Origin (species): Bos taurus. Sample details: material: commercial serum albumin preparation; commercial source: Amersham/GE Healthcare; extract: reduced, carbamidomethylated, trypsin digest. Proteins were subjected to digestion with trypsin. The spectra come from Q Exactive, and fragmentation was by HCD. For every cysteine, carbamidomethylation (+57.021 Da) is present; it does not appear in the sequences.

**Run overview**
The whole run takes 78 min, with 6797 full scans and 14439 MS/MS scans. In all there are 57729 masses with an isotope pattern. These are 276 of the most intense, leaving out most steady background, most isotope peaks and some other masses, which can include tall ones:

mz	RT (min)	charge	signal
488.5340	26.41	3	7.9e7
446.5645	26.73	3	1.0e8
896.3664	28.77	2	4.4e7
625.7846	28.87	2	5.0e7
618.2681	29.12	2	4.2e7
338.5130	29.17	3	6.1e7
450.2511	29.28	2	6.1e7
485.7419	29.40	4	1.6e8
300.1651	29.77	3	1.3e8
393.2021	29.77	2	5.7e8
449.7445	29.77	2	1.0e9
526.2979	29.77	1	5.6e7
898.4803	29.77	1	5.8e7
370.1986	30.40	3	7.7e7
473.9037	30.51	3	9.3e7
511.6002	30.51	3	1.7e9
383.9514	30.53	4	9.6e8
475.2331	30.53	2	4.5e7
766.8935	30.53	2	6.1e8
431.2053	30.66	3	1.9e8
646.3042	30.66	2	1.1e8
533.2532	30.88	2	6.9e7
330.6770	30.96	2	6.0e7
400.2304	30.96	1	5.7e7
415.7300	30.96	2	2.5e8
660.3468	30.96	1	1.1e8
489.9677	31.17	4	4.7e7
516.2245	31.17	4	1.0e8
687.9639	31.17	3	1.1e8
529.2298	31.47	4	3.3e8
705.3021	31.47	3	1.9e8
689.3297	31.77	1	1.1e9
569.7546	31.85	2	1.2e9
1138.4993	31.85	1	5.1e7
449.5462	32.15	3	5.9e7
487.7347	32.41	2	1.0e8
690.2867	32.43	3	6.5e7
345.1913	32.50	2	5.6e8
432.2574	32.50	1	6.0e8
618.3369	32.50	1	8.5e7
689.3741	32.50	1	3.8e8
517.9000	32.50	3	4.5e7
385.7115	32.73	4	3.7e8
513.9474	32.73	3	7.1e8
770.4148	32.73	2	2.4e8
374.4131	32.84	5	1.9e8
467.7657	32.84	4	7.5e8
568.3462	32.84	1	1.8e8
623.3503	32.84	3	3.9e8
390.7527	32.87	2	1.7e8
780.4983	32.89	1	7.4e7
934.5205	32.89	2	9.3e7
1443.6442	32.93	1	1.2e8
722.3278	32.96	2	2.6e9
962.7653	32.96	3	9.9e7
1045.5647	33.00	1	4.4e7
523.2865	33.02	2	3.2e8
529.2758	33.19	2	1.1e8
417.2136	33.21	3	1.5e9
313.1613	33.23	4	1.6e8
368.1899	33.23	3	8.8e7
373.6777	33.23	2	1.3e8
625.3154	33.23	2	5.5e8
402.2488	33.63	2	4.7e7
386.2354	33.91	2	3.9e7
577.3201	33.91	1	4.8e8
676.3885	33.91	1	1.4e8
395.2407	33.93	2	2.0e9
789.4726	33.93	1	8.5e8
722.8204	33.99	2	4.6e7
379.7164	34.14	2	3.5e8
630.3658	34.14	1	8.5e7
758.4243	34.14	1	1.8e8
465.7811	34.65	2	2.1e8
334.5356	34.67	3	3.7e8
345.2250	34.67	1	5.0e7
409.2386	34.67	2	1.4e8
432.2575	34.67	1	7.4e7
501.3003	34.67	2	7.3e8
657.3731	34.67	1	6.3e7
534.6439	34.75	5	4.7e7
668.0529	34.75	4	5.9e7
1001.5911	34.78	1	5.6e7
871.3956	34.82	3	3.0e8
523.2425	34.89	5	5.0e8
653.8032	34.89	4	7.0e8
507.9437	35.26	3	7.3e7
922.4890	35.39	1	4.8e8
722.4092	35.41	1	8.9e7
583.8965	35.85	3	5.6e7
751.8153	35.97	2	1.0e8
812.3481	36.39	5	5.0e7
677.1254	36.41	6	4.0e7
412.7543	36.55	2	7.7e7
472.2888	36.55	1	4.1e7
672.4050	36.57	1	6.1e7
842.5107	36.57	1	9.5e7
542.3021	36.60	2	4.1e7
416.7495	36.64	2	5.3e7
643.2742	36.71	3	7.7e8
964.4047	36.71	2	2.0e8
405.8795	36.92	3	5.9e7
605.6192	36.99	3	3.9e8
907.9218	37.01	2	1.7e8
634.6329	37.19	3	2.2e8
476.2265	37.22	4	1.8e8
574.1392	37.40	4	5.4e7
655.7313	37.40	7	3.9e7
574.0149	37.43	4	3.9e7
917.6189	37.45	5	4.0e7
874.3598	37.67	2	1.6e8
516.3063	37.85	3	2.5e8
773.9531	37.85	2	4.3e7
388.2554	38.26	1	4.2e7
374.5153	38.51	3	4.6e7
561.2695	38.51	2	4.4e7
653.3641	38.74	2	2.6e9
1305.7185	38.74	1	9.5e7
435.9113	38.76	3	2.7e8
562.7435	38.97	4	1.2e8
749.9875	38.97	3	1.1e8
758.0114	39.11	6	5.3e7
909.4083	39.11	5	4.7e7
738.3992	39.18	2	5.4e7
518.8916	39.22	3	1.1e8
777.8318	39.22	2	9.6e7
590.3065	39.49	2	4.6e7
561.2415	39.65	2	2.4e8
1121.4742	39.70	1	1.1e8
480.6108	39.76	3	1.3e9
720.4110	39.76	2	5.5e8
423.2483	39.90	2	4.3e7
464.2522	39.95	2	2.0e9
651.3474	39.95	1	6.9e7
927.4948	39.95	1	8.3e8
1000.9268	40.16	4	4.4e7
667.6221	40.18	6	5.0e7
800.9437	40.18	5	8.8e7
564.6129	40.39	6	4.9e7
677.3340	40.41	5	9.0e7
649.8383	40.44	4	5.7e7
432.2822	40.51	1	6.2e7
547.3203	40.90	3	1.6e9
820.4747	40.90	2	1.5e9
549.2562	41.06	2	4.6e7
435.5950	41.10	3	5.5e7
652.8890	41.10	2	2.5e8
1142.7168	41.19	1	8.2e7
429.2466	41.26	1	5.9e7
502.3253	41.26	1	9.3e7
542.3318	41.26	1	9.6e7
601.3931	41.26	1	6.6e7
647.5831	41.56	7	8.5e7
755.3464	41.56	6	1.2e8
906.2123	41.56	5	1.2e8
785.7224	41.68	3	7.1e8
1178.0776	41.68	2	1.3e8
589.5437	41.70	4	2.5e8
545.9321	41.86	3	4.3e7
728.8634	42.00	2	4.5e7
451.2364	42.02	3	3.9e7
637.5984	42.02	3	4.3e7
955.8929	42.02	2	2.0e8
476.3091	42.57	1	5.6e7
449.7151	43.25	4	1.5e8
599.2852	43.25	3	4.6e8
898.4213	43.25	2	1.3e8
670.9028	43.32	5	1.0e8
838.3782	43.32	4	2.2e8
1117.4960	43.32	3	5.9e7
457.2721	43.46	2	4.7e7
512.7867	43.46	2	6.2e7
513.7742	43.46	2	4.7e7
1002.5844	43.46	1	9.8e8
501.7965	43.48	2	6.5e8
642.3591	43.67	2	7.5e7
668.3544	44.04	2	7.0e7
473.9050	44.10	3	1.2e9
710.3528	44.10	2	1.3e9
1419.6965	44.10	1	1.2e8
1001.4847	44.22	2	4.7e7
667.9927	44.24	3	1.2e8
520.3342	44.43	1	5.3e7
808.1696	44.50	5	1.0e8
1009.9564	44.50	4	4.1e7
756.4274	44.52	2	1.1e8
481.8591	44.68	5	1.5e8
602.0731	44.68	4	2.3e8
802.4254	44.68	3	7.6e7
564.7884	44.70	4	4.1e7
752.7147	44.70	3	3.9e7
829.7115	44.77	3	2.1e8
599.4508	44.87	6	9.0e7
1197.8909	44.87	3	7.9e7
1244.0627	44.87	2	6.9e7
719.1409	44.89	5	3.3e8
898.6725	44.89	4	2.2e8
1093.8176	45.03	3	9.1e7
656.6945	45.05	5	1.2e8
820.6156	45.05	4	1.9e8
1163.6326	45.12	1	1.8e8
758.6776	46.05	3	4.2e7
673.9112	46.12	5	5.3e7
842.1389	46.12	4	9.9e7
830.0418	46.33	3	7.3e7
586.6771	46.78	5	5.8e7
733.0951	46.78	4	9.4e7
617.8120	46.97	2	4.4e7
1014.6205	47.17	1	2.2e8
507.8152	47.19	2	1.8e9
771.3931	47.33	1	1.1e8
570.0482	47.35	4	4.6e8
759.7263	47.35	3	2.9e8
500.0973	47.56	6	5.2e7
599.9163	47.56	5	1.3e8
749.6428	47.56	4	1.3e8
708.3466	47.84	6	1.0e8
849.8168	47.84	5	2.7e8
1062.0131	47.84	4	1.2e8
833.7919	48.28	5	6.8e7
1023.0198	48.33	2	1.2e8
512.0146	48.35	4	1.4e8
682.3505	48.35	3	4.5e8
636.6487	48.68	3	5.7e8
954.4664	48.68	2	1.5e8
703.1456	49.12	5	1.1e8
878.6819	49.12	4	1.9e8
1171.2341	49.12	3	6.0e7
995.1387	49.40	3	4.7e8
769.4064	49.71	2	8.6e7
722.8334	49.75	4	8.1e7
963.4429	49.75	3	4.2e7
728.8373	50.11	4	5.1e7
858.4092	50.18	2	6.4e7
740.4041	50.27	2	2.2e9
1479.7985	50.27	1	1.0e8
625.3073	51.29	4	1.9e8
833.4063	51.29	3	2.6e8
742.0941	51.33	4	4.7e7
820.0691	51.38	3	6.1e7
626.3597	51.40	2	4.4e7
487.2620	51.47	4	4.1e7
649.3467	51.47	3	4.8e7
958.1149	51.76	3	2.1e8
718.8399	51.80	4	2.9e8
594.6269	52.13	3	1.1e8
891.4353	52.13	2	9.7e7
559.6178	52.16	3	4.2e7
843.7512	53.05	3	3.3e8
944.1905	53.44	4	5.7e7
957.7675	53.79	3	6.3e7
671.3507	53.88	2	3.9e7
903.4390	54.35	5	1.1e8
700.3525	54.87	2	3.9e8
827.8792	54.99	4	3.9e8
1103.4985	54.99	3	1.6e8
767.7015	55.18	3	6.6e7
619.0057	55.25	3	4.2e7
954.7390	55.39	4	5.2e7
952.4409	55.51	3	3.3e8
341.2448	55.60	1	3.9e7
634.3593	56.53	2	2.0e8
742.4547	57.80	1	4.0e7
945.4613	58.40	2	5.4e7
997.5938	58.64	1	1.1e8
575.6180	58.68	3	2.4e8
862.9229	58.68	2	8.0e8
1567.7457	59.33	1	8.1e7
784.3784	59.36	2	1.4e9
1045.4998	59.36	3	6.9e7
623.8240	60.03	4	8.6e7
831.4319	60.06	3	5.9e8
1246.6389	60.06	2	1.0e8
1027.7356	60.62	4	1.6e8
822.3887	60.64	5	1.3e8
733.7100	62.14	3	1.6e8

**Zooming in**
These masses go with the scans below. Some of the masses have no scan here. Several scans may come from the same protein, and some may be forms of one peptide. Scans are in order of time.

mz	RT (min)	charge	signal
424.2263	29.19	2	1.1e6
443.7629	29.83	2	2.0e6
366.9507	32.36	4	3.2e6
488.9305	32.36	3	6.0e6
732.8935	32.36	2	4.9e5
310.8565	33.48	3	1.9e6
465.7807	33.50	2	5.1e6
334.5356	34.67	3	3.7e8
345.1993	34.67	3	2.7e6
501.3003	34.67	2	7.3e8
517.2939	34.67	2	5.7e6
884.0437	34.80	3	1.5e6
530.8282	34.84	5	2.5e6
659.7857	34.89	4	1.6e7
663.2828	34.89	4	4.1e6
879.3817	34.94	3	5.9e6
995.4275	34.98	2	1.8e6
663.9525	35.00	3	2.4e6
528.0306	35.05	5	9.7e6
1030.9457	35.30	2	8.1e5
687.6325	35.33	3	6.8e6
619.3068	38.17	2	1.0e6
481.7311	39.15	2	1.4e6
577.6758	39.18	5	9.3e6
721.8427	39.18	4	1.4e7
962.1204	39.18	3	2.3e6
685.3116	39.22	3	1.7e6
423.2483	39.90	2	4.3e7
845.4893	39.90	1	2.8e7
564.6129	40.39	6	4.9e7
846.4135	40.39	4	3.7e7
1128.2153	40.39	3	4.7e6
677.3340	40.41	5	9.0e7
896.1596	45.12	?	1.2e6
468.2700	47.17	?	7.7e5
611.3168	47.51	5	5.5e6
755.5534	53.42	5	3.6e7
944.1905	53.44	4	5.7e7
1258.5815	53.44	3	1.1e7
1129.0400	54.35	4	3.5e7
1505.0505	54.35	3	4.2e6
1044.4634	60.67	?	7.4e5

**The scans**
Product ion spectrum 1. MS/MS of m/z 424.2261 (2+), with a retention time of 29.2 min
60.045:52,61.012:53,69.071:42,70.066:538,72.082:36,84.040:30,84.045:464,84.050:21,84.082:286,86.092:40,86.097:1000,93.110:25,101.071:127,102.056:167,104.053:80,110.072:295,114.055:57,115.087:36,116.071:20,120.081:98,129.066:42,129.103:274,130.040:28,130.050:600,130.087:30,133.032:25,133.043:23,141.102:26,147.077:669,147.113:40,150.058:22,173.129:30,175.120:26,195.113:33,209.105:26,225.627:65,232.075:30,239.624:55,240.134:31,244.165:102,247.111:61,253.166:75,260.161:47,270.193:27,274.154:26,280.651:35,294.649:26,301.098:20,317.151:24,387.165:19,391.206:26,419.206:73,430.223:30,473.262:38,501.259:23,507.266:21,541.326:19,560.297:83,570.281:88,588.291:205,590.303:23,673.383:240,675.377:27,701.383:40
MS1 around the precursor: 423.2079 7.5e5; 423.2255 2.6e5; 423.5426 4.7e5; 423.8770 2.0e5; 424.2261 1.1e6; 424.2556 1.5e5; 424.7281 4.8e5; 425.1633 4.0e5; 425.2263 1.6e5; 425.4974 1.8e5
Candidates, best first: {"LRCASIQ": "fairly high, 95%"}
Source protein: Albumin (ALB, P02769)
What each peak is: 60.045 is Imm-S, 84.045 is Imm-Q-NH3, 86.097 is Imm-L/I, 101.071 is Imm-Q, 129.066 is y1-H2O, 130.050 is y1-NH3, 133.043 is Imm-C(cam), 147.077 is y1, 232.075 is internal CA, 253.166 is b2-NH3, 260.161 is y2, 270.193 is b2, 294.649 is b5++, 430.223 is b3, 473.262 is a4, 501.259 is b4, 560.297 is a5, 570.281 is b5-H2O, 588.291 is b5, 673.383 is a6, 701.383 is b6

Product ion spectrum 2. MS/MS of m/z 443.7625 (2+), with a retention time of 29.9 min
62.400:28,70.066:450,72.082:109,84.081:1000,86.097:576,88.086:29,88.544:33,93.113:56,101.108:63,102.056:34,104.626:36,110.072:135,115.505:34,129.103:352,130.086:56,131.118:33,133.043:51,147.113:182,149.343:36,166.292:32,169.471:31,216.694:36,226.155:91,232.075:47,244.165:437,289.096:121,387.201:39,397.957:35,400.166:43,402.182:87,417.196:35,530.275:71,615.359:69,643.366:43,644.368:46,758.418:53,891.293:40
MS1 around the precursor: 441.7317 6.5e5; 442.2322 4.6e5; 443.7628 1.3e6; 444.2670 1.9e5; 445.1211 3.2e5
Candidates, best first: {"KGACLLPK": "high, 99%"}
Source protein: Albumin (ALB, P02769)
What each peak is: 70.066 is Imm-P, 84.081 is Imm-K-NH3, 86.097 is Imm-L/I, 101.108 is a1, 129.103 is y1-H2O, 130.086 is y1-NH3, 133.043 is Imm-C(cam), 147.113 is y1, 226.155 is y2-H2O, 232.075 is internal AC, 244.165 is y2, 289.096 is internal GAC, 400.166 is b4-NH3, 402.182 is internal GACL, 417.196 is b4, 530.275 is b5, 643.366 is b6, 758.418 is y7

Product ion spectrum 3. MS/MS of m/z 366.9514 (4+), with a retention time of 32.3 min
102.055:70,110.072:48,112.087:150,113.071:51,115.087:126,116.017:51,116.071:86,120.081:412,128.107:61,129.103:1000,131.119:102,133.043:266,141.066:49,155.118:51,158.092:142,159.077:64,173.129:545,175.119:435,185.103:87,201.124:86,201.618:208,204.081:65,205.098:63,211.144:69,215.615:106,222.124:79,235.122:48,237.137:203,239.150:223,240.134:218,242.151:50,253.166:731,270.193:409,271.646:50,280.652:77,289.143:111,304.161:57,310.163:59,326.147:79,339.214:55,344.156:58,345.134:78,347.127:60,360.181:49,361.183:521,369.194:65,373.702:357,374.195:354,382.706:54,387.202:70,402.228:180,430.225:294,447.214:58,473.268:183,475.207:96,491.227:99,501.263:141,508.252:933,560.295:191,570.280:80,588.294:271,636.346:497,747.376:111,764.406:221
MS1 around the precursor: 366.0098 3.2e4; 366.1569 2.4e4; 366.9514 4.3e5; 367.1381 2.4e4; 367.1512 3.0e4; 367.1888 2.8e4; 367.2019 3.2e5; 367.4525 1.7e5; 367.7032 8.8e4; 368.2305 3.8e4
Compared with scan 1, this peptide measures about 617.34 Da heavier. Shared peaks include that scan's b2, b3, b4 and b5. Moved by the same mass: that scan's y1 to 764.406 (y6 here).
Candidates, best first: {"LRCASIQKFGER": "high, 99%"}
Source protein: Albumin (ALB, P02769)
What each peak is: 102.055 is Imm-E, 112.087 is Imm-R-NH3, 120.081 is Imm-F, 133.043 is Imm-C(cam), 141.066 is internal AS-H2O, 158.092 is y1-NH3, 159.077 is internal AS, 173.129 is internal SI-CO, 175.119 is y1, 201.124 is internal SI, 205.098 is internal FG, 215.615 is b3++, 242.151 is internal IQ, 253.166 is b2-NH3, 270.193 is b2, 304.161 is y2, 310.163 is y5-NH3++, 344.156 is y3-NH3, 361.183 is y3, 373.702 is y6-H2O++, 374.195 is y6-NH3++, 382.706 is y6++, 402.228 is a3, 430.225 is b3, 473.268 is a4, 475.207 is internal RCAS, 491.227 is y4-NH3, 501.263 is b4, 508.252 is y4, 560.295 is a5, 570.280 is b5-H2O, 588.294 is b5, 636.346 is y5, 747.376 is y6-NH3, 764.406 is y6

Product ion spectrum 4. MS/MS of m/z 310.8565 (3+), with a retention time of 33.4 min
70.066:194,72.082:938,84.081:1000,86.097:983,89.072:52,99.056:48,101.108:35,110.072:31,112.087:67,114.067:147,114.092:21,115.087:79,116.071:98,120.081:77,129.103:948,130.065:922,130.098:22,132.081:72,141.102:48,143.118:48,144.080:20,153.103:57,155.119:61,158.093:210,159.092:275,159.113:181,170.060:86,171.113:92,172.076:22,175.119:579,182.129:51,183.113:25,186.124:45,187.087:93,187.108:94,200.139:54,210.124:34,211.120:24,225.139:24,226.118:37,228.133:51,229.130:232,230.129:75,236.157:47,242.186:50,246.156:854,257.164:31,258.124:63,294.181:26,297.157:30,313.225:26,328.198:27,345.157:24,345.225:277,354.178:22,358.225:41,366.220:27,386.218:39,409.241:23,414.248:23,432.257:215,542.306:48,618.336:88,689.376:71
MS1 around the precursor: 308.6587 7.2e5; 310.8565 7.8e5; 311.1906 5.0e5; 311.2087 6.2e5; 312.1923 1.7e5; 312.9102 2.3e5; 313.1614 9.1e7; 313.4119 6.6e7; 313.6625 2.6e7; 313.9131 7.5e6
Candidates, best first: {"LKAWSVAR": "high, 99%"}
Source protein: Albumin (ALB, P02769)
What each peak is: 72.082 is Imm-V, 84.081 is Imm-K-NH3, 86.097 is Imm-L/I, 101.108 is Imm-K, 112.087 is Imm-R-NH3, 143.118 is internal VA-CO, 158.093 is y1-NH3, 159.092 is Imm-W, 159.113 is internal SV-CO, 171.113 is internal VA, 175.119 is y1, 187.108 is internal SV, 200.139 is internal KA, 229.130 is y2-NH3, 230.129 is internal AW-CO, 242.186 is b2, 246.156 is y2, 258.124 is internal AW, 313.225 is b3, 328.198 is y3-NH3, 345.157 is internal AWS, 345.225 is y3, 386.218 is internal KAW, 409.241 is y7++, 414.248 is y4-H2O, 432.257 is y4, 618.336 is y5, 689.376 is y6

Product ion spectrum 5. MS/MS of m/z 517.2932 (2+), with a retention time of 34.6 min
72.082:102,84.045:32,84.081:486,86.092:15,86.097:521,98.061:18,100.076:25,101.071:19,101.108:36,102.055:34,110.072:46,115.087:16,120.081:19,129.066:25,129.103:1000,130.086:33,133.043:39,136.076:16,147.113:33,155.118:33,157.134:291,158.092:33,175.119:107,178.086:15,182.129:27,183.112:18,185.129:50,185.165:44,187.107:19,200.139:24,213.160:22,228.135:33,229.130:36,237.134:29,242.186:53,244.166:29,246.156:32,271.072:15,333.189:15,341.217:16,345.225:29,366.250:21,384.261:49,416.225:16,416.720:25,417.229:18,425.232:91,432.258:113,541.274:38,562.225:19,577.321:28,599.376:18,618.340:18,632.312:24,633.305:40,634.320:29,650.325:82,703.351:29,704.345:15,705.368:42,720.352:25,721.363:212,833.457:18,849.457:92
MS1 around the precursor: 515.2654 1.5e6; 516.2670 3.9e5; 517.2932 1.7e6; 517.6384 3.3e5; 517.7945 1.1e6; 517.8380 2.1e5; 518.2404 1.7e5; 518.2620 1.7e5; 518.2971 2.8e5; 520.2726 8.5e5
Against scan 4, the neutral mass is about 103.02 Da heavier. Shared peaks include scan 4's y1, y2, y3 and y4. Shifted by that mass: scan 4's y5 to 721.363 (y6 here).
Candidates, best first: {"ALKAW(+31.99)SVAR": "fairly high, 90%"}
Source protein: Albumin (ALB, P02769)
What each peak is: 72.082 is Imm-V, 84.081 is Imm-K-NH3, 86.097 is Imm-L/I, 101.108 is Imm-K, 157.134 is a2, 158.092 is y1-NH3, 175.119 is y1, 185.129 is b2, 187.107 is internal SV, 200.139 is internal KA, 229.130 is y2-NH3, 242.186 is internal LK, 246.156 is y2, 345.225 is y3, 366.250 is b4-H2O, 384.261 is b4, 416.225 is y7-H2O++, 416.720 is y7-NH3++, 425.232 is y7++, 432.258 is y4, 632.312 is y5-H2O, 633.305 is y5-NH3, 650.325 is y5, 703.351 is y6-H2O, 721.363 is y6, 849.457 is y7

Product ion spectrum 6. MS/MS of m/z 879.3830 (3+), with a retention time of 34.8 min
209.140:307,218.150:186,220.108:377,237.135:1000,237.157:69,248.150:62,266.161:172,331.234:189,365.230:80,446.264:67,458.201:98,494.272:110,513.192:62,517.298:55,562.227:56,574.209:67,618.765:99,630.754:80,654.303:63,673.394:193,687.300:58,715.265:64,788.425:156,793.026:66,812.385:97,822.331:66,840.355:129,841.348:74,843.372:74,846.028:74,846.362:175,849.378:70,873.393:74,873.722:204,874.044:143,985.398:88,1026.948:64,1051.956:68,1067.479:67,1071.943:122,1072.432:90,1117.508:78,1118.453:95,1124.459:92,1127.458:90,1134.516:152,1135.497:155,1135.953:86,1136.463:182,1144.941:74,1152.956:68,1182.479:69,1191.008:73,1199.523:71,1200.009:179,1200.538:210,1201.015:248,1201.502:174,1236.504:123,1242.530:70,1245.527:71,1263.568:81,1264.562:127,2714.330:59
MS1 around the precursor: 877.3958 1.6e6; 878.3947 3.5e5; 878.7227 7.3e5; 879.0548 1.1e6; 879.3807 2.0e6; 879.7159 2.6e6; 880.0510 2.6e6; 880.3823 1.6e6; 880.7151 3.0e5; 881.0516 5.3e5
Candidates, best first: {"VHKECCHGDLLECADDRADLAK plus an aluminium ion in place of three protons (+23.958 Da), site not determined": "fairly high, 90%"}
Source protein: Albumin (ALB, P02769)
What each peak is: 209.140 is a2, 218.150 is y2, 237.135 is b2, 266.161 is internal HK, 331.234 is y3, 365.230 is b3, 446.264 is y4, 458.201 is internal ADDR, 494.272 is b4, 517.298 is y5, 574.209 is b9++, 630.754 is b10++, 654.303 is b5, 673.394 is y6, 687.300 is b11++, 788.425 is y7, 843.372 is y15++, 846.362 is y21+++, 1071.943 is y18++, 1117.508 is y10-NH3, 1127.458 is y19-H2O++, 1134.516 is y10, 1136.463 is y19++, 1144.941 is b19-NH3++, 1201.502 is b20-NH3++, 1236.504 is b21-H2O++, 1245.527 is b21++, 1263.568 is y11

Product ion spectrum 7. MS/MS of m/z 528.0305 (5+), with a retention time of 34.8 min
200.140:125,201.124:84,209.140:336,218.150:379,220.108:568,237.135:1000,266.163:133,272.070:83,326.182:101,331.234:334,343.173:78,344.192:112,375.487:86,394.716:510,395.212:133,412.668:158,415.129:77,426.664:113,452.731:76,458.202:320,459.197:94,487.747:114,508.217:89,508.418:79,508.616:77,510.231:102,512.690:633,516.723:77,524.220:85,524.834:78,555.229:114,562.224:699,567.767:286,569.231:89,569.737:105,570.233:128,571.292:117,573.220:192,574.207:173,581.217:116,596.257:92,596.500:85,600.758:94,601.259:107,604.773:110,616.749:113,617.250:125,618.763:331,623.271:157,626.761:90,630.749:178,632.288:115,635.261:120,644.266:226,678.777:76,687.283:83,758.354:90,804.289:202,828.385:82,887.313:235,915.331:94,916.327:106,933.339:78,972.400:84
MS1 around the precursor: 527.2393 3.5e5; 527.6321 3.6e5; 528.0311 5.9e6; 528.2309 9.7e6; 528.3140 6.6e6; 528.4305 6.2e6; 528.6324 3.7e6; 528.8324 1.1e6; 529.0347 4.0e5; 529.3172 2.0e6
Candidates, best first: {"VHKECCHGDLLECADDRADLAK with an aluminium ion in place of three protons (+23.958 Da); the site is not settled": "low, 40%", "none of these": "low, 60%"}
Source protein: Albumin (ALB, P02769), if the peptide is right
What each peak is: 200.140 is y2-H2O, 201.124 is y2-NH3, 209.140 is a2, 218.150 is y2, 237.135 is b2, 331.234 is y3, 343.173 is internal DRA, 394.716 is y7++, 458.202 is internal ADDR, 487.747 is y9++, 508.217 is y21^5, 508.418 is y21^5 isotope, 508.616 is y21^5 2nd isotope, 567.767 is y10++, 574.207 is b9++, 623.271 is y11-H2O++, 630.749 is b10++, 632.288 is y11++, 678.777 is b11-NH3++, 687.283 is b11++, 916.327 is b15-NH3++

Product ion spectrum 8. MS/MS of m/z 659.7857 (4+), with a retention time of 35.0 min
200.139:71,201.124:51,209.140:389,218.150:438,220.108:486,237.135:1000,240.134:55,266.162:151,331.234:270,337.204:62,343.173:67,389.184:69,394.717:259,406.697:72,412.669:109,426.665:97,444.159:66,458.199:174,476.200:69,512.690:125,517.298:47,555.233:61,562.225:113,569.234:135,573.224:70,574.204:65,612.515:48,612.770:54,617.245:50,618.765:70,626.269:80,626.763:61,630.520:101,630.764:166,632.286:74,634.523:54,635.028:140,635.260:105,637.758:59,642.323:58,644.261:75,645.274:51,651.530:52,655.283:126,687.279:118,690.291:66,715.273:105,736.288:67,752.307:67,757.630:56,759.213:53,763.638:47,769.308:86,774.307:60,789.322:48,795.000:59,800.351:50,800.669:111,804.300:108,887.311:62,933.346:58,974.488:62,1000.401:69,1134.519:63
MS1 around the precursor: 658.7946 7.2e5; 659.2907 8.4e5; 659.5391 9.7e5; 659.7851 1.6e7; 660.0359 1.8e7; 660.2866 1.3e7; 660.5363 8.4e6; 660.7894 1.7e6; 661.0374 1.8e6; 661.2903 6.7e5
The same neutral mass as scan 6, in a different charge state and at about the same time. Shared peaks include scan 6's b2, b9++, y2, y3, y5 and y10.
Candidates, best first: {"VHKECCHGDLLECADDRADLAK and an aluminium ion in place of three protons (+23.958 Da), position not fixed by the fragments": "fairly high, 90%"}
Source protein: Albumin (ALB, P02769)
What each peak is: 200.139 is y2-H2O, 201.124 is y2-NH3, 209.140 is a2, 218.150 is y2, 237.135 is b2, 266.162 is internal HK, 331.234 is y3, 337.204 is y6++, 343.173 is internal DRA, 394.717 is y7++, 458.199 is internal ADDR, 476.200 is b7++, 517.298 is y5, 555.233 is internal HKEC, 574.204 is b9++, 632.286 is y11++, 655.283 is prec-H2O++++, 769.308 is b19+++, 800.669 is y20+++, 974.488 is y9, 1134.519 is y10

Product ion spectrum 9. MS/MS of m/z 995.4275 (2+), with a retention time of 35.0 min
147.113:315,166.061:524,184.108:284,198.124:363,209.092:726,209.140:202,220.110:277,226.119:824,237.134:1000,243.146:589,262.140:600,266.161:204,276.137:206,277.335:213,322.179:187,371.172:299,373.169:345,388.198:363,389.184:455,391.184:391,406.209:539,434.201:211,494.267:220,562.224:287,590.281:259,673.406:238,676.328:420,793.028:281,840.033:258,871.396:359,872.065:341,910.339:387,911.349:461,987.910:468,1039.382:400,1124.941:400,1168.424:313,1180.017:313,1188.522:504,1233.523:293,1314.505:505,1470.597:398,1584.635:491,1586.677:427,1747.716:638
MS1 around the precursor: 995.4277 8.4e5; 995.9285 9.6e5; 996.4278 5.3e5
Candidates, best first: {"NKYNGVFQECCQAEDK": "high, 99%"}
Source protein: Albumin (ALB, P02769)
What each peak is: 147.113 is y1, 226.119 is b2-NH3, 243.146 is b2, 262.140 is y2, 276.137 is internal FQ, 373.169 is y3-H2O, 388.198 is b3-H2O, 389.184 is b3-NH3, 391.184 is y3, 406.209 is b3, 434.201 is internal YNGV, 590.281 is y5, 910.339 is y7, 1039.382 is y8, 1314.505 is y10, 1470.597 is y12, 1584.635 is y13, 1747.716 is y14

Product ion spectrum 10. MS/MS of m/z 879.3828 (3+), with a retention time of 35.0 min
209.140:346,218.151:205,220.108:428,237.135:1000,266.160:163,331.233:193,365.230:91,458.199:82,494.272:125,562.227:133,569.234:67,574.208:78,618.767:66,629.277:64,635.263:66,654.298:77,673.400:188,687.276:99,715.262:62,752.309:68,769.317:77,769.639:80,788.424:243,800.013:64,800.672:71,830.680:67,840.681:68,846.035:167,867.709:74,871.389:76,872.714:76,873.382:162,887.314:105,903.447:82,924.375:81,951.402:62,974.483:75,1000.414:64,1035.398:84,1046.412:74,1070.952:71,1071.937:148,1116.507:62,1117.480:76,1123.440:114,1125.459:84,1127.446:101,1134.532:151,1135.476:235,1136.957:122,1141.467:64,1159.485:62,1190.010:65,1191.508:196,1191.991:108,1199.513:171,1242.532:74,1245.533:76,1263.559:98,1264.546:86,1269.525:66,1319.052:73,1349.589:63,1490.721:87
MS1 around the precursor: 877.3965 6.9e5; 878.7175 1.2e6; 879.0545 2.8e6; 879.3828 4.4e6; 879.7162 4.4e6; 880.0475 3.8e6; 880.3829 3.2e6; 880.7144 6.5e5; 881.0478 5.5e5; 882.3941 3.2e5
The same neutral mass and time as scan 6, whose b21++, y2, y3, y6, y7, y10, y11 and y18++ recur. So this is probably the same peptide, although on its own this scan gives no match.
Candidates, best first: no peptide assigned

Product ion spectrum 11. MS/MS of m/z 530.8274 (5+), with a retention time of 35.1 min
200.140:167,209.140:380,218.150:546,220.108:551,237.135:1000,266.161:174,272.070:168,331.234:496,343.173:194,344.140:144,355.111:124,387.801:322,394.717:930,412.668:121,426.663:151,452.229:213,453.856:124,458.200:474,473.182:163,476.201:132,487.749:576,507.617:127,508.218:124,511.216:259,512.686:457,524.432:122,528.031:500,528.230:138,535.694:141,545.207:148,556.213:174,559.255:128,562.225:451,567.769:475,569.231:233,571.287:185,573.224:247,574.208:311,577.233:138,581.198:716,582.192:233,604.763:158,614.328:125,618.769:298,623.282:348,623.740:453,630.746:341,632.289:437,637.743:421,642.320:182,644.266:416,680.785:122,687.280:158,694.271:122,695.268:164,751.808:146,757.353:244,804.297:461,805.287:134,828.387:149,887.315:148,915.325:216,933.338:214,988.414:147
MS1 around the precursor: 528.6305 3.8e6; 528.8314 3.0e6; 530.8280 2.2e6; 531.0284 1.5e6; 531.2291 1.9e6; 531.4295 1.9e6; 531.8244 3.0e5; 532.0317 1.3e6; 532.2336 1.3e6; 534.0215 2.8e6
Compared with scan 6, the neutral mass is about 13.97 Da heavier. The peaks in common include scan 6's b2, y2 and y3. Moved by the same mass, divided by the ion's charge: scan 6's b9++ to 581.198, b10++ to 637.743.
Candidates, best first: {"VHKECCHGDLLECADDRADLAK with a calcium ion in place of two protons (+37.947 Da) (unlocalised)": "fairly high, 90%"}
Source protein: Albumin (ALB, P02769)
What each peak is: 200.140 is y2-H2O, 209.140 is a2, 218.150 is y2, 237.135 is b2, 266.161 is internal HK, 331.234 is y3, 343.173 is internal DRA, 387.801 is b9+++, 394.717 is y7++, 452.229 is y8++, 458.200 is internal ADDR, 476.201 is b7++, 487.749 is y9++, 559.255 is y10-NH3++, 567.769 is y10++, 581.198 is b9++, 623.282 is y11-H2O++, 632.289 is y11++, 637.743 is b10++

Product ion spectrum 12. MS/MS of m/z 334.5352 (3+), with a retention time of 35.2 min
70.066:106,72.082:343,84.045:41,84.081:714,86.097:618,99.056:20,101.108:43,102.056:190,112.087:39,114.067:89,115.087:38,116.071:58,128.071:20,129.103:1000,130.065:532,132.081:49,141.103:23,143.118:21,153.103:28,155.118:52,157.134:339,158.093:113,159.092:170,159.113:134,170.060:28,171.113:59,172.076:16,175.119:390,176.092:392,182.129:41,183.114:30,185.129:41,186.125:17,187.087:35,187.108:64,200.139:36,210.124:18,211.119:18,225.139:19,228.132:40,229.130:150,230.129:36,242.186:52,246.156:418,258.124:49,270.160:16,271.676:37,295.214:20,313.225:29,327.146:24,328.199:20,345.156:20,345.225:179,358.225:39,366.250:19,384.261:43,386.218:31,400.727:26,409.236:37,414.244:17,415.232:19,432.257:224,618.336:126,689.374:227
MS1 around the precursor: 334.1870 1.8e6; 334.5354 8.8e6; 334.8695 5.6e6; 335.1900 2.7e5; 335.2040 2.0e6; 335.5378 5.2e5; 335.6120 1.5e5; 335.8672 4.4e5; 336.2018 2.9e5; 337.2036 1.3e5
Relative to scan 5, the neutral mass is about 31.99 Da lighter. The peaks in common include scan 5's b2, b4, y1, y2, y3 and y4. Moved by the same mass, divided by the ion's charge: that scan's y5 to 618.336, y6 to 689.374, y7++ to 409.236.
Candidates, best first: {"ALKAWSVAR": "high, 99%"}
Source protein: Albumin (ALB, P02769)
What each peak is: 72.082 is Imm-V, 84.081 is Imm-K-NH3, 86.097 is Imm-L/I, 101.108 is Imm-K, 112.087 is Imm-R-NH3, 143.118 is internal VA-CO, 157.134 is a2, 158.093 is y1-NH3, 159.092 is Imm-W, 159.113 is internal SV-CO, 171.113 is internal VA, 175.119 is y1, 185.129 is b2, 187.108 is internal SV, 200.139 is internal KA, 229.130 is y2-NH3, 230.129 is internal AW-CO, 242.186 is internal LK, 246.156 is y2, 258.124 is internal AW, 295.214 is b3-H2O, 313.225 is b3, 327.146 is internal AWS-H2O, 328.199 is y3-NH3, 345.156 is internal AWS, 345.225 is y3, 366.250 is b4-H2O, 384.261 is b4, 386.218 is internal KAW, 400.727 is y7-NH3++, 409.236 is y7++, 414.244 is b8++, 415.232 is y4-NH3, 432.257 is y4, 618.336 is y5, 689.374 is y6

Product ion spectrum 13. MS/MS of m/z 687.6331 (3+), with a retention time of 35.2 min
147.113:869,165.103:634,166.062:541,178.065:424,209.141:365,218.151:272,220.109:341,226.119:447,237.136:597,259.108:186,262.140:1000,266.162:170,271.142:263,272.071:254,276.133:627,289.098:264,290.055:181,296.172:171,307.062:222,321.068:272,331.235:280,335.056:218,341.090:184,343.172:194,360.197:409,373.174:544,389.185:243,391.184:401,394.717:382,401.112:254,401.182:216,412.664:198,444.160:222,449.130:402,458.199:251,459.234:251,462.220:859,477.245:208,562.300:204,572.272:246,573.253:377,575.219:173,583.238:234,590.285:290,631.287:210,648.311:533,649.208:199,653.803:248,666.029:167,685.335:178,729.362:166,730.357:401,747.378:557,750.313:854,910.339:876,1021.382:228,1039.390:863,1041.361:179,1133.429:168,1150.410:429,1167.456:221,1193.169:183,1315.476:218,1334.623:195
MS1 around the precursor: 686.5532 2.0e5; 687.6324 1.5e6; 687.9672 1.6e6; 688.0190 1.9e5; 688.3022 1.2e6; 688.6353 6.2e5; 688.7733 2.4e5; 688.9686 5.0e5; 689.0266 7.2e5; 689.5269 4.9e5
Compared with scan 9, the neutral mass is about 71.04 Da heavier. Recurring here: scan 9's y1, y2, y3, y5, y7 and y8. Shifted by that mass: that scan's b3 to 477.245 (b4 here).
Candidates, best first: {"ANKYNGVFQECCQAEDK": "high, 99%"}
Source protein: Albumin (ALB, P02769)
What each peak is: 147.113 is y1, 262.140 is y2, 271.142 is internal NGV, 276.133 is internal FQ, 289.098 is internal CQ, 296.172 is b3-H2O, 321.068 is internal CC, 373.174 is y3-H2O, 391.184 is y3, 449.130 is internal CCQ, 459.234 is b4-H2O, 462.220 is y4, 477.245 is b4, 572.272 is y5-H2O, 573.253 is y5-NH3, 575.219 is y9-H2O++, 583.238 is y14+++, 590.285 is y5, 631.287 is b6-NH3, 648.311 is b6, 729.362 is b7-H2O, 730.357 is b7-NH3, 747.378 is b7, 750.313 is y6, 910.339 is y7, 1021.382 is y8-H2O, 1039.390 is y8, 1150.410 is y9-NH3, 1167.456 is y9

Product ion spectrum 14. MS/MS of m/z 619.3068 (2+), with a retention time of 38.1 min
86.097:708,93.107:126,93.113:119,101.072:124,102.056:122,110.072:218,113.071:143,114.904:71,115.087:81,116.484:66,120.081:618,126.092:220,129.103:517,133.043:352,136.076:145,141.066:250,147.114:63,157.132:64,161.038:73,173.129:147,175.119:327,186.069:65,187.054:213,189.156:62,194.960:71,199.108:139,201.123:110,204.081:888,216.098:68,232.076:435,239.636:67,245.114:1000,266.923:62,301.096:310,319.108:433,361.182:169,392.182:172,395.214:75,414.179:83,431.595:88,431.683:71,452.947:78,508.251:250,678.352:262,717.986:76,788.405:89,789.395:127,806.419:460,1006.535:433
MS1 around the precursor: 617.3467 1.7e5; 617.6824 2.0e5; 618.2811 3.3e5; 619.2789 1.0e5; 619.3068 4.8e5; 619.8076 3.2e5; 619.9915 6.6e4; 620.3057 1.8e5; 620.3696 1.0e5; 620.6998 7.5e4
Candidates, best first: {"CASIQK(+42.01)FGER": "low, 50%", "CASLQK(+42.01)FGER": "low, 50%"}
Mass alone cannot separate the I and L versions.
Source protein: Albumin (ALB, P02769)
What each peak is (best match): 86.097 is Imm-L/I, 101.072 is Imm-Q, 102.056 is Imm-E, 120.081 is Imm-F, 126.092 is Imm-K(ac)-NH3, 133.043 is a1, 173.129 is internal SI-CO, 175.119 is y1, 201.123 is internal SI, 204.081 is a2, 232.076 is b2, 301.096 is b3-H2O, 319.108 is b3, 361.182 is y3, 414.179 is b4-H2O, 508.251 is y4, 678.352 is y5, 788.405 is y6-H2O, 789.395 is y6-NH3, 806.419 is y6, 1006.535 is y8

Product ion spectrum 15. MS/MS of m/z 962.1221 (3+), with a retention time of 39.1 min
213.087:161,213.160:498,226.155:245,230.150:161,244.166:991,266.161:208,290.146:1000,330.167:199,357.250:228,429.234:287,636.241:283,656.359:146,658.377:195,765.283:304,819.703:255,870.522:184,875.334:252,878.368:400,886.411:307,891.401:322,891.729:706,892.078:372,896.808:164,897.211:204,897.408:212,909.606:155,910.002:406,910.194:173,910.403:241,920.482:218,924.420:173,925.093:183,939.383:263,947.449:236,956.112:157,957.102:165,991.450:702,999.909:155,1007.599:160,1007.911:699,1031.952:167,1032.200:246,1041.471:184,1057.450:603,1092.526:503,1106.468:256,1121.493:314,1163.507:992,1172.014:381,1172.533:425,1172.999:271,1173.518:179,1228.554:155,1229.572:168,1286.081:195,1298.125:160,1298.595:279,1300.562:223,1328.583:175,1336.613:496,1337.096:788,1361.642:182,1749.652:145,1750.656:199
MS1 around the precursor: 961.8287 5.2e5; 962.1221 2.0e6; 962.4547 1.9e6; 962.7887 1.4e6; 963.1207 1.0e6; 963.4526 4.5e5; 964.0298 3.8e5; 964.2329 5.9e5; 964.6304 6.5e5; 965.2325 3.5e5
Candidates, best first: {"LVTDLTKVHKECCHGDLLECADDR": "high, 99%"}
Source protein: Albumin (ALB, P02769)
What each peak is: 213.160 is b2, 230.150 is internal TK, 266.161 is internal HK, 290.146 is y2, 330.167 is internal TDL, 429.234 is b4, 636.241 is y5, 765.283 is y6, 870.522 is b8, 875.334 is y14++, 878.368 is y7, 891.401 is y22+++, 891.729 is y22+++ isotope, 924.420 is y23+++, 939.383 is y15++, 947.449 is b16++, 956.112 is prec-H2O+++, 991.450 is y8, 1007.599 is b9, 1007.911 is y16++, 1057.450 is y17++, 1106.468 is y9, 1121.493 is y18++, 1163.507 is y10, 1172.014 is y19++, 1228.554 is y20++, 1286.081 is y21++, 1300.562 is y11, 1336.613 is y22++, 1749.652 is y14, 1750.656 is y14 isotope

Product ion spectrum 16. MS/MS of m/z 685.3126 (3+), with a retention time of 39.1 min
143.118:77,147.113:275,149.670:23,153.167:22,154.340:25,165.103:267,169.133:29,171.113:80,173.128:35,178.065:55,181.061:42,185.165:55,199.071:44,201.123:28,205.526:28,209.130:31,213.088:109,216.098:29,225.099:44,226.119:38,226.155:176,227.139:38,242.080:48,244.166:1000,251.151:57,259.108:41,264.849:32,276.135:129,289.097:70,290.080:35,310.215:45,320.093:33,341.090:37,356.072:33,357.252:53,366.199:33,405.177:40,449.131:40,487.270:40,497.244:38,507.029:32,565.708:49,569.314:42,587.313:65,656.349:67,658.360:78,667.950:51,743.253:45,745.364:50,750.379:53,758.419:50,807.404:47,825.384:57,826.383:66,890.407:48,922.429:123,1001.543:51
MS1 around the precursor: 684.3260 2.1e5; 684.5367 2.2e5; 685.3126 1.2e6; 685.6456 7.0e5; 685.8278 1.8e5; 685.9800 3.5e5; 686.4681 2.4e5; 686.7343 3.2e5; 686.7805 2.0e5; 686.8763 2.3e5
Compared with scan 2, the neutral mass is about 1167.41 Da heavier. The peaks in common include that scan's y1, y2 and y7.
Candidates, best first: {"FQECCQAEDKGACLLPK": "high, 99%"}
Source protein: Albumin (ALB, P02769)
What each peak is: 147.113 is y1, 226.155 is y2-H2O, 227.139 is y2-NH3, 244.166 is y2, 259.108 is b2-NH3, 276.135 is b2, 289.097 is internal CQ, 290.080 is internal EC, 357.252 is y3, 405.177 is b3, 449.131 is internal CCQ, 656.349 is y12-H2O++, 745.364 is y13++, 758.419 is y7, 825.384 is y14++, 1001.543 is y9

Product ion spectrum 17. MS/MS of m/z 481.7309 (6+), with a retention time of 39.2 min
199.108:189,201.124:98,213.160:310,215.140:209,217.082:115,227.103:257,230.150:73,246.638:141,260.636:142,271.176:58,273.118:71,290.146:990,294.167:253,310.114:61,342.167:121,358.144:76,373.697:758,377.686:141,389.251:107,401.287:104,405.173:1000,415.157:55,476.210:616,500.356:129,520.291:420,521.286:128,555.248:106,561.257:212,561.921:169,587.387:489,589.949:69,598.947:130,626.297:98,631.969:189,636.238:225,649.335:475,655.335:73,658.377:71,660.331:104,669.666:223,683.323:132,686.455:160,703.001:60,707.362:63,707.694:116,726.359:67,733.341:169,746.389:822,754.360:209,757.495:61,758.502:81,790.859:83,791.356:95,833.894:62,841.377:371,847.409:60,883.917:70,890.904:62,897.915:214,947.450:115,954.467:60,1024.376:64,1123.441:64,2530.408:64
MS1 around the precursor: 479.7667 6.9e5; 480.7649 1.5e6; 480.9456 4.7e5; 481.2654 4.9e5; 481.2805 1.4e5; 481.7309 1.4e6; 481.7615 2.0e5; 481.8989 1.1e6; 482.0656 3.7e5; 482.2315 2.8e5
Candidates, best first: {"LVTDLTKVHKECCHGDLLECADDR isolated at M+1": "fairly high, 90%"}
Source protein: Albumin (ALB, P02769)
What each peak is: 213.160 is b2, 273.118 is y2-NH3, 290.146 is y2, 310.114 is y5-NH3++, 405.173 is y3, 476.210 is y4, 631.969 is b16+++, 636.238 is y5, 669.666 is b17+++, 707.362 is b18+++, 707.694 is b18+++ isotope, 947.450 is b16++

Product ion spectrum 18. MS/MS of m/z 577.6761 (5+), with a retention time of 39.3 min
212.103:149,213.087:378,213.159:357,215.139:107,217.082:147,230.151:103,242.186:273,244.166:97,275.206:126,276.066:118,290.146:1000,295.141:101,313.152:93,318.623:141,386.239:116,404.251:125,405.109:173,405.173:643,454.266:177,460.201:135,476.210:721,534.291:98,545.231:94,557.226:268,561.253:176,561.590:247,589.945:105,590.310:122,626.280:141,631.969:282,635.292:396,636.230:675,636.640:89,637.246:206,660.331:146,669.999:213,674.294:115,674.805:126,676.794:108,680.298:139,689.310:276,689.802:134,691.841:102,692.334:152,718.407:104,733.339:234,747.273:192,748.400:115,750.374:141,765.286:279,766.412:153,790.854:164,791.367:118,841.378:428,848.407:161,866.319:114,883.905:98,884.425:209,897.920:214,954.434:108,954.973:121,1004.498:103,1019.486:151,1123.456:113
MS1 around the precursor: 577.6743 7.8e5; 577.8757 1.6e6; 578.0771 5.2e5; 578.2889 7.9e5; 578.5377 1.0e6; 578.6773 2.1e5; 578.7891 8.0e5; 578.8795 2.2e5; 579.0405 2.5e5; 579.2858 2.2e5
Same neutral mass as scan 15, at another charge and at about the same time. Shared peaks include that scan's b2, y2 and y6.
Candidates, best first: {"LVTDLTKVHKECCHGDLLECADDR": "fairly high, 90%"}
Source protein: Albumin (ALB, P02769)
What each peak is: 213.159 is b2, 290.146 is y2, 318.623 is y5++, 386.239 is b7++, 405.173 is y3, 476.210 is y4, 545.231 is y9-NH3++, 631.969 is b16+++, 747.273 is y6-H2O, 750.374 is b19+++, 765.286 is y6

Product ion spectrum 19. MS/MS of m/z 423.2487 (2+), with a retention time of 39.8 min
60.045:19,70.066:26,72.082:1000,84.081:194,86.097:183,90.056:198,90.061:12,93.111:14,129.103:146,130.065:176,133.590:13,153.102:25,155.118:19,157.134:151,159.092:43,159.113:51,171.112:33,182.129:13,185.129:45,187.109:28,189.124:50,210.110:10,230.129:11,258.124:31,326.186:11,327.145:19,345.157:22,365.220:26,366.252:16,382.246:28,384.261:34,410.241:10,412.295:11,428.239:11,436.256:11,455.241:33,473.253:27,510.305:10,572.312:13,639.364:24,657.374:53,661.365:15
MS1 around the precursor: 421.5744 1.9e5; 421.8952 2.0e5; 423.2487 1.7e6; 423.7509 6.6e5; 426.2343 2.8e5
Against scan 12, this peptide measures about 156.10 Da lighter. Recurring here: scan 12's b2 and b4. Moved by the same mass: scan 12's y2 to 90.056 (y1 here), y3 to 189.124 (y2 here).
Candidates, best first: {"ALKAWSVA": "fairly high, 95%"}
Source protein: Albumin (ALB, P02769)
What each peak is: 60.045 is Imm-S, 72.082 is Imm-V, 84.081 is Imm-K-NH3, 86.097 is Imm-L/I, 90.056 is y1, 157.134 is a2, 159.092 is Imm-W, 159.113 is internal SV-CO, 171.112 is y2-H2O, 185.129 is b2, 187.109 is internal SV, 189.124 is y2, 230.129 is internal AW-CO, 258.124 is internal AW, 327.145 is internal AWS-H2O, 345.157 is internal AWS, 366.252 is b4-H2O, 384.261 is b4, 473.253 is internal KAWS, 639.364 is b6-H2O, 657.374 is b6, 661.365 is y6

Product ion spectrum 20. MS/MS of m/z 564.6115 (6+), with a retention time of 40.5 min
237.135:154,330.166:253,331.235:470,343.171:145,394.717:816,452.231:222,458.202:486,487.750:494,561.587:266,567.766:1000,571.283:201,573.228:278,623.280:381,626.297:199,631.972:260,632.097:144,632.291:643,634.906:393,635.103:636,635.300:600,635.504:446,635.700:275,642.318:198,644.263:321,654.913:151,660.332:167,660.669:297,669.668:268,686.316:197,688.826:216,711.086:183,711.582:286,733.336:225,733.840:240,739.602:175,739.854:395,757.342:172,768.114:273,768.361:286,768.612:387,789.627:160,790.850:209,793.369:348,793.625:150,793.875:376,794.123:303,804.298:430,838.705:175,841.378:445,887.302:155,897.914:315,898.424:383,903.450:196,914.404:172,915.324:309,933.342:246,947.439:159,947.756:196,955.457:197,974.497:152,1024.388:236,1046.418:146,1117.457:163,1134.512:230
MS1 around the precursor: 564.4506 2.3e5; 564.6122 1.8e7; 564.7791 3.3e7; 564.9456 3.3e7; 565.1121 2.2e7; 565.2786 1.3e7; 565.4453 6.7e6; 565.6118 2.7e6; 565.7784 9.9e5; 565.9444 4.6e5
Relative to scan 18, the neutral mass is about 498.28 Da heavier. The peaks in common include scan 18's b16+++. Shifted by that mass, divided by the ion's charge: that scan's y3 to 903.450 (y8 here), y4 to 974.497 (y9 here), y5++ to 567.766 (y10++ here).
Candidates, best first: {"LVTDLTKVHKECCHGDLLECADDRADLAK": "fairly high, 90%"}
Source protein: Albumin (ALB, P02769)
What each peak is: 330.166 is internal TDL, 331.235 is y3, 343.171 is internal DRA, 394.717 is y7++, 452.231 is y8++, 458.202 is internal ADDR, 487.750 is y9++, 567.766 is y10++, 623.280 is y11-H2O++, 631.972 is b16+++, 632.291 is y11++, 669.668 is b17+++, 688.826 is y12++, 793.875 is y14-H2O++, 903.450 is y8, 947.439 is b16++, 947.756 is y24+++, 974.497 is y9, 1134.512 is y10

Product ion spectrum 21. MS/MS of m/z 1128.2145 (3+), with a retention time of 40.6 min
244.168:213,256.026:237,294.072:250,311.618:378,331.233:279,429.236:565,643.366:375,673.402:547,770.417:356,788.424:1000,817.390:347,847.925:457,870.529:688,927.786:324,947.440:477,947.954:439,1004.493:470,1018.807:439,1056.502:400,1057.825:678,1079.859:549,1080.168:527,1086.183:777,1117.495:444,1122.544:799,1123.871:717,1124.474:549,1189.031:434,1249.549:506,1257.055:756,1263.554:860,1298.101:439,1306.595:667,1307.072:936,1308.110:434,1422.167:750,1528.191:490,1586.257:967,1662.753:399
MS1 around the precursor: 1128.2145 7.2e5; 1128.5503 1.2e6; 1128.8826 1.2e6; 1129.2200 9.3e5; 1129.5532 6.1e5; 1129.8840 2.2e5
Against scan 15, the neutral mass is about 498.28 Da heavier. Shared peaks include that scan's b4, b8 and b16++. Shifted by that mass, divided by the ion's charge: that scan's y2 to 788.424 (y7 here), y6 to 1263.554 (y11 here), y14++ to 1124.474 (y19++ here), y16++ to 1257.055 (y21++ here), y17++ to 1306.595 (y22++ here).
Candidates, best first: {"LVTDLTKVHKECCHGDLLECADDRADLAK": "fairly high, 90%"}
Source protein: Albumin (ALB, P02769)
What each peak is: 331.233 is y3, 429.236 is b4, 643.366 is b6, 673.402 is y6, 770.417 is y7-H2O, 788.424 is y7, 870.529 is b8, 947.440 is b16++, 1117.495 is y10-NH3, 1122.544 is prec-NH3+++, 1124.474 is y19++, 1257.055 is y21++, 1263.554 is y11, 1298.101 is b22++, 1306.595 is y22++

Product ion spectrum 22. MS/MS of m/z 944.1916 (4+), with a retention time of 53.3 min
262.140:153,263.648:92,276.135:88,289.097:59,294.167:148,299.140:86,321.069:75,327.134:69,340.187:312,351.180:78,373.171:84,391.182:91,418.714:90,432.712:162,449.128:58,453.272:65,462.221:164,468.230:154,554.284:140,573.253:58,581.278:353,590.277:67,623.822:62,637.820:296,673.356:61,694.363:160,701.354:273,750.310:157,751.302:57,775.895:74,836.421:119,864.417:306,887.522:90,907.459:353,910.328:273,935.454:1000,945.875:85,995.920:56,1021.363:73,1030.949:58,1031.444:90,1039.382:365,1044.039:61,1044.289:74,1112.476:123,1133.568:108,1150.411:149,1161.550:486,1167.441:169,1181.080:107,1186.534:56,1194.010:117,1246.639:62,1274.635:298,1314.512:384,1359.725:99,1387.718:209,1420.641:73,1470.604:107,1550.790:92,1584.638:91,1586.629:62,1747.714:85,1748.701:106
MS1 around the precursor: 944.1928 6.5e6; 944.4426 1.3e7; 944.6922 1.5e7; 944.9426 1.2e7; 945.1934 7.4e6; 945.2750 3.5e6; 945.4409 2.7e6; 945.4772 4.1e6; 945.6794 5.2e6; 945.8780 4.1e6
Compared with scan 13, the neutral mass is about 1712.86 Da heavier. Recurring here: scan 13's y2, y3, y4, y5, y6, y8 and y9.
Candidates, best first: {"RHPYFYAPELLYYANKYNGVFQECCQAEDK": "high, 99%"}
Source protein: Albumin (ALB, P02769)
What each peak is: 262.140 is y2, 276.135 is internal FQ, 289.097 is internal CQ, 294.167 is b2, 299.140 is internal YY-CO, 321.069 is internal CC, 327.134 is internal YY, 340.187 is internal PEL, 351.180 is b5++, 373.171 is y3-H2O, 391.182 is y3, 432.712 is b6++, 449.128 is internal CCQ, 453.272 is internal PELL, 462.221 is y4, 468.230 is b7++, 554.284 is b4, 573.253 is y5-NH3, 581.278 is b9++, 590.277 is y5, 637.820 is b10++, 673.356 is a5, 694.363 is b11++, 701.354 is b5, 750.310 is y6, 775.895 is b12++, 836.421 is a6, 864.417 is b6, 907.459 is a7, 935.454 is b7, 1030.949 is y17++, 1031.444 is y17++ isotope, 1039.382 is y8, 1112.476 is y18++, 1150.411 is y9-NH3, 1161.550 is b9, 1167.441 is y9, 1181.080 is b19++, 1194.010 is y19++, 1246.639 is a10, 1274.635 is b10, 1314.512 is y10, 1359.725 is a11, 1387.718 is b11, 1470.604 is y12, 1550.790 is b12, 1584.638 is y13, 1747.714 is y14

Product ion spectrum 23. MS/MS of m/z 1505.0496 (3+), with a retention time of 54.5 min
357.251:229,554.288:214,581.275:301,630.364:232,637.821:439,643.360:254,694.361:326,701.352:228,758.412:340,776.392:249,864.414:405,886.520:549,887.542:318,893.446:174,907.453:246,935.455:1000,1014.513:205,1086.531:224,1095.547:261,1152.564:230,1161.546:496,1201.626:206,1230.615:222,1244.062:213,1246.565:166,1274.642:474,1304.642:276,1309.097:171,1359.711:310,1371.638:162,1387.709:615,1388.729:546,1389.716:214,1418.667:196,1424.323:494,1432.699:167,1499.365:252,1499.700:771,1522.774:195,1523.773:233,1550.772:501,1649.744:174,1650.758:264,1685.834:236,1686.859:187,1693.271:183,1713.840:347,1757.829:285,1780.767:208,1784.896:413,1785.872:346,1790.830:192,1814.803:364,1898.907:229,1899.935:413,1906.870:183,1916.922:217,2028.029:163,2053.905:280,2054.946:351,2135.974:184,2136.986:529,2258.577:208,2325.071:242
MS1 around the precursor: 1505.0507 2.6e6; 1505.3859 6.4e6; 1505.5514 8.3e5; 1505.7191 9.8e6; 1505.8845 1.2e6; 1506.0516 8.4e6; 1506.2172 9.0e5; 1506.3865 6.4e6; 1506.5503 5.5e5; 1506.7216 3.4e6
Against scan 22, this peptide measures about 739.39 Da heavier. Recurring here: scan 22's b7, b9, b9++, b10, b10++, b11, b11++ and b12. Shifted by that mass: scan 22's y4 to 1201.626 (y11 here), y9 to 1906.870 (y16 here), y10 to 2053.905 (y17 here).
Candidates, best first: {"RHPYFYAPELLYYANKYNGVFQECCQAEDKGACLLPK": "high, 99%"}
Source protein: Albumin (ALB, P02769)
What each peak is: 357.251 is y3, 554.288 is b4, 581.275 is b9++, 630.364 is y5, 637.821 is b10++, 694.361 is b11++, 701.352 is b5, 758.412 is y7, 864.414 is b6, 886.520 is y8, 907.453 is a7, 935.455 is b7, 1086.531 is b17-H2O++, 1095.547 is b17++, 1152.564 is b18++, 1161.546 is b9, 1201.626 is y11, 1230.615 is b20++, 1244.062 is y21++, 1274.642 is b10, 1387.709 is b11, 1432.699 is b23++, 1499.365 is prec-NH3+++, 1499.700 is prec-NH3+++ isotope, 1550.772 is b12, 1649.744 is y14, 1650.758 is y14 isotope, 1713.840 is b13, 1784.896 is b14, 1898.907 is b15, 1906.870 is y16, 2053.905 is y17, 2135.974 is y18-NH3

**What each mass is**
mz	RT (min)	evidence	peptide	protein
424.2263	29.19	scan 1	LRCASIQ	ALB
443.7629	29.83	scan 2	KGACLLPK	ALB
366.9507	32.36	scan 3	LRCASIQKFGER	ALB
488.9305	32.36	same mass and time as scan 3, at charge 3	LRCASIQKFGER	ALB
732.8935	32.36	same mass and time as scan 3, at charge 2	LRCASIQKFGER	ALB
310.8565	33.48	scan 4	LKAWSVAR	ALB
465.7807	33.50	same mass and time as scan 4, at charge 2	LKAWSVAR	ALB
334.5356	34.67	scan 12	ALKAWSVAR	ALB
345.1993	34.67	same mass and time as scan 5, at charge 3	ALKAW(+31.99)SVAR	ALB
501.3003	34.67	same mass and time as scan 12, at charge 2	ALKAWSVAR	ALB
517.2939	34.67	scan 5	ALKAW(+31.99)SVAR	ALB
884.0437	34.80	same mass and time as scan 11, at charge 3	VHKECCHGDLLECADDRADLAK and a calcium ion in place of two protons (+37.947 Da), position not fixed by the fragments	ALB
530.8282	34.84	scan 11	VHKECCHGDLLECADDRADLAK with a calcium ion in place of two protons (+37.947 Da); the site is not settled	ALB
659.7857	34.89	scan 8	VHKECCHGDLLECADDRADLAK with an aluminium ion in place of three protons (+23.958 Da); the site is not settled	ALB
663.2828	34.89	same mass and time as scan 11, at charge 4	VHKECCHGDLLECADDRADLAK plus a calcium ion in place of two protons (+37.947 Da), site not determined	ALB
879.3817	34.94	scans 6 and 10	VHKECCHGDLLECADDRADLAK, carrying an aluminium ion in place of three protons (+23.958 Da) at an undetermined site	ALB
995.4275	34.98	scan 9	NKYNGVFQECCQAEDK	ALB
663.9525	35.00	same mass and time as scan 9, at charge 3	NKYNGVFQECCQAEDK	ALB
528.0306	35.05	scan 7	VHKECCHGDLLECADDRADLAK with an aluminium ion in place of three protons (+23.958 Da); the site is not settled (only a guess)	ALB, if the peptide is right
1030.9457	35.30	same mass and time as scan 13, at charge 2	ANKYNGVFQECCQAEDK	ALB
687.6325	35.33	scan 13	ANKYNGVFQECCQAEDK	ALB
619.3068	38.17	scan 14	CASIQK(+42.01)FGER (I or L uncertain)	ALB
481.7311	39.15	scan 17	LVTDLTKVHKECCHGDLLECADDR isolated at M+1	ALB
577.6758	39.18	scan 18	LVTDLTKVHKECCHGDLLECADDR	ALB
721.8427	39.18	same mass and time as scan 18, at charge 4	LVTDLTKVHKECCHGDLLECADDR	ALB
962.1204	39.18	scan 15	LVTDLTKVHKECCHGDLLECADDR	ALB
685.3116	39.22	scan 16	FQECCQAEDKGACLLPK	ALB
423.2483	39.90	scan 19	ALKAWSVA	ALB
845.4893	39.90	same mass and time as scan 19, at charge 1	ALKAWSVA	ALB
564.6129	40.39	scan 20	LVTDLTKVHKECCHGDLLECADDRADLAK	ALB
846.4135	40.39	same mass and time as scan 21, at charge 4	LVTDLTKVHKECCHGDLLECADDRADLAK	ALB
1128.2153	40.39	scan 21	LVTDLTKVHKECCHGDLLECADDRADLAK	ALB
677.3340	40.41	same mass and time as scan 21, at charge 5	LVTDLTKVHKECCHGDLLECADDRADLAK	ALB
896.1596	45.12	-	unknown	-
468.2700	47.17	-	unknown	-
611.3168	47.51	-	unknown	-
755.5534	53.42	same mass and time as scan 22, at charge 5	RHPYFYAPELLYYANKYNGVFQECCQAEDK	ALB
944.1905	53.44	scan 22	RHPYFYAPELLYYANKYNGVFQECCQAEDK	ALB
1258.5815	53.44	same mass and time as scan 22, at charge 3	RHPYFYAPELLYYANKYNGVFQECCQAEDK	ALB
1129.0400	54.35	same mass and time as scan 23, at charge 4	RHPYFYAPELLYYANKYNGVFQECCQAEDKGACLLPK	ALB
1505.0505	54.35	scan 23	RHPYFYAPELLYYANKYNGVFQECCQAEDKGACLLPK	ALB
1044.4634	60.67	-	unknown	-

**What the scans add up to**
- Scans 1, 2, 3, 4, 5, 6, 8, 9, 11, 12, 13, 14, 15, 16, 17, 18, 19, 20, 21, 22 and 23: 15 peptides of Albumin (ALB, P02769). These scans cover residues 168-204, 221-241 and 257-285 of its 607 residues. Scan 7 may belong here too.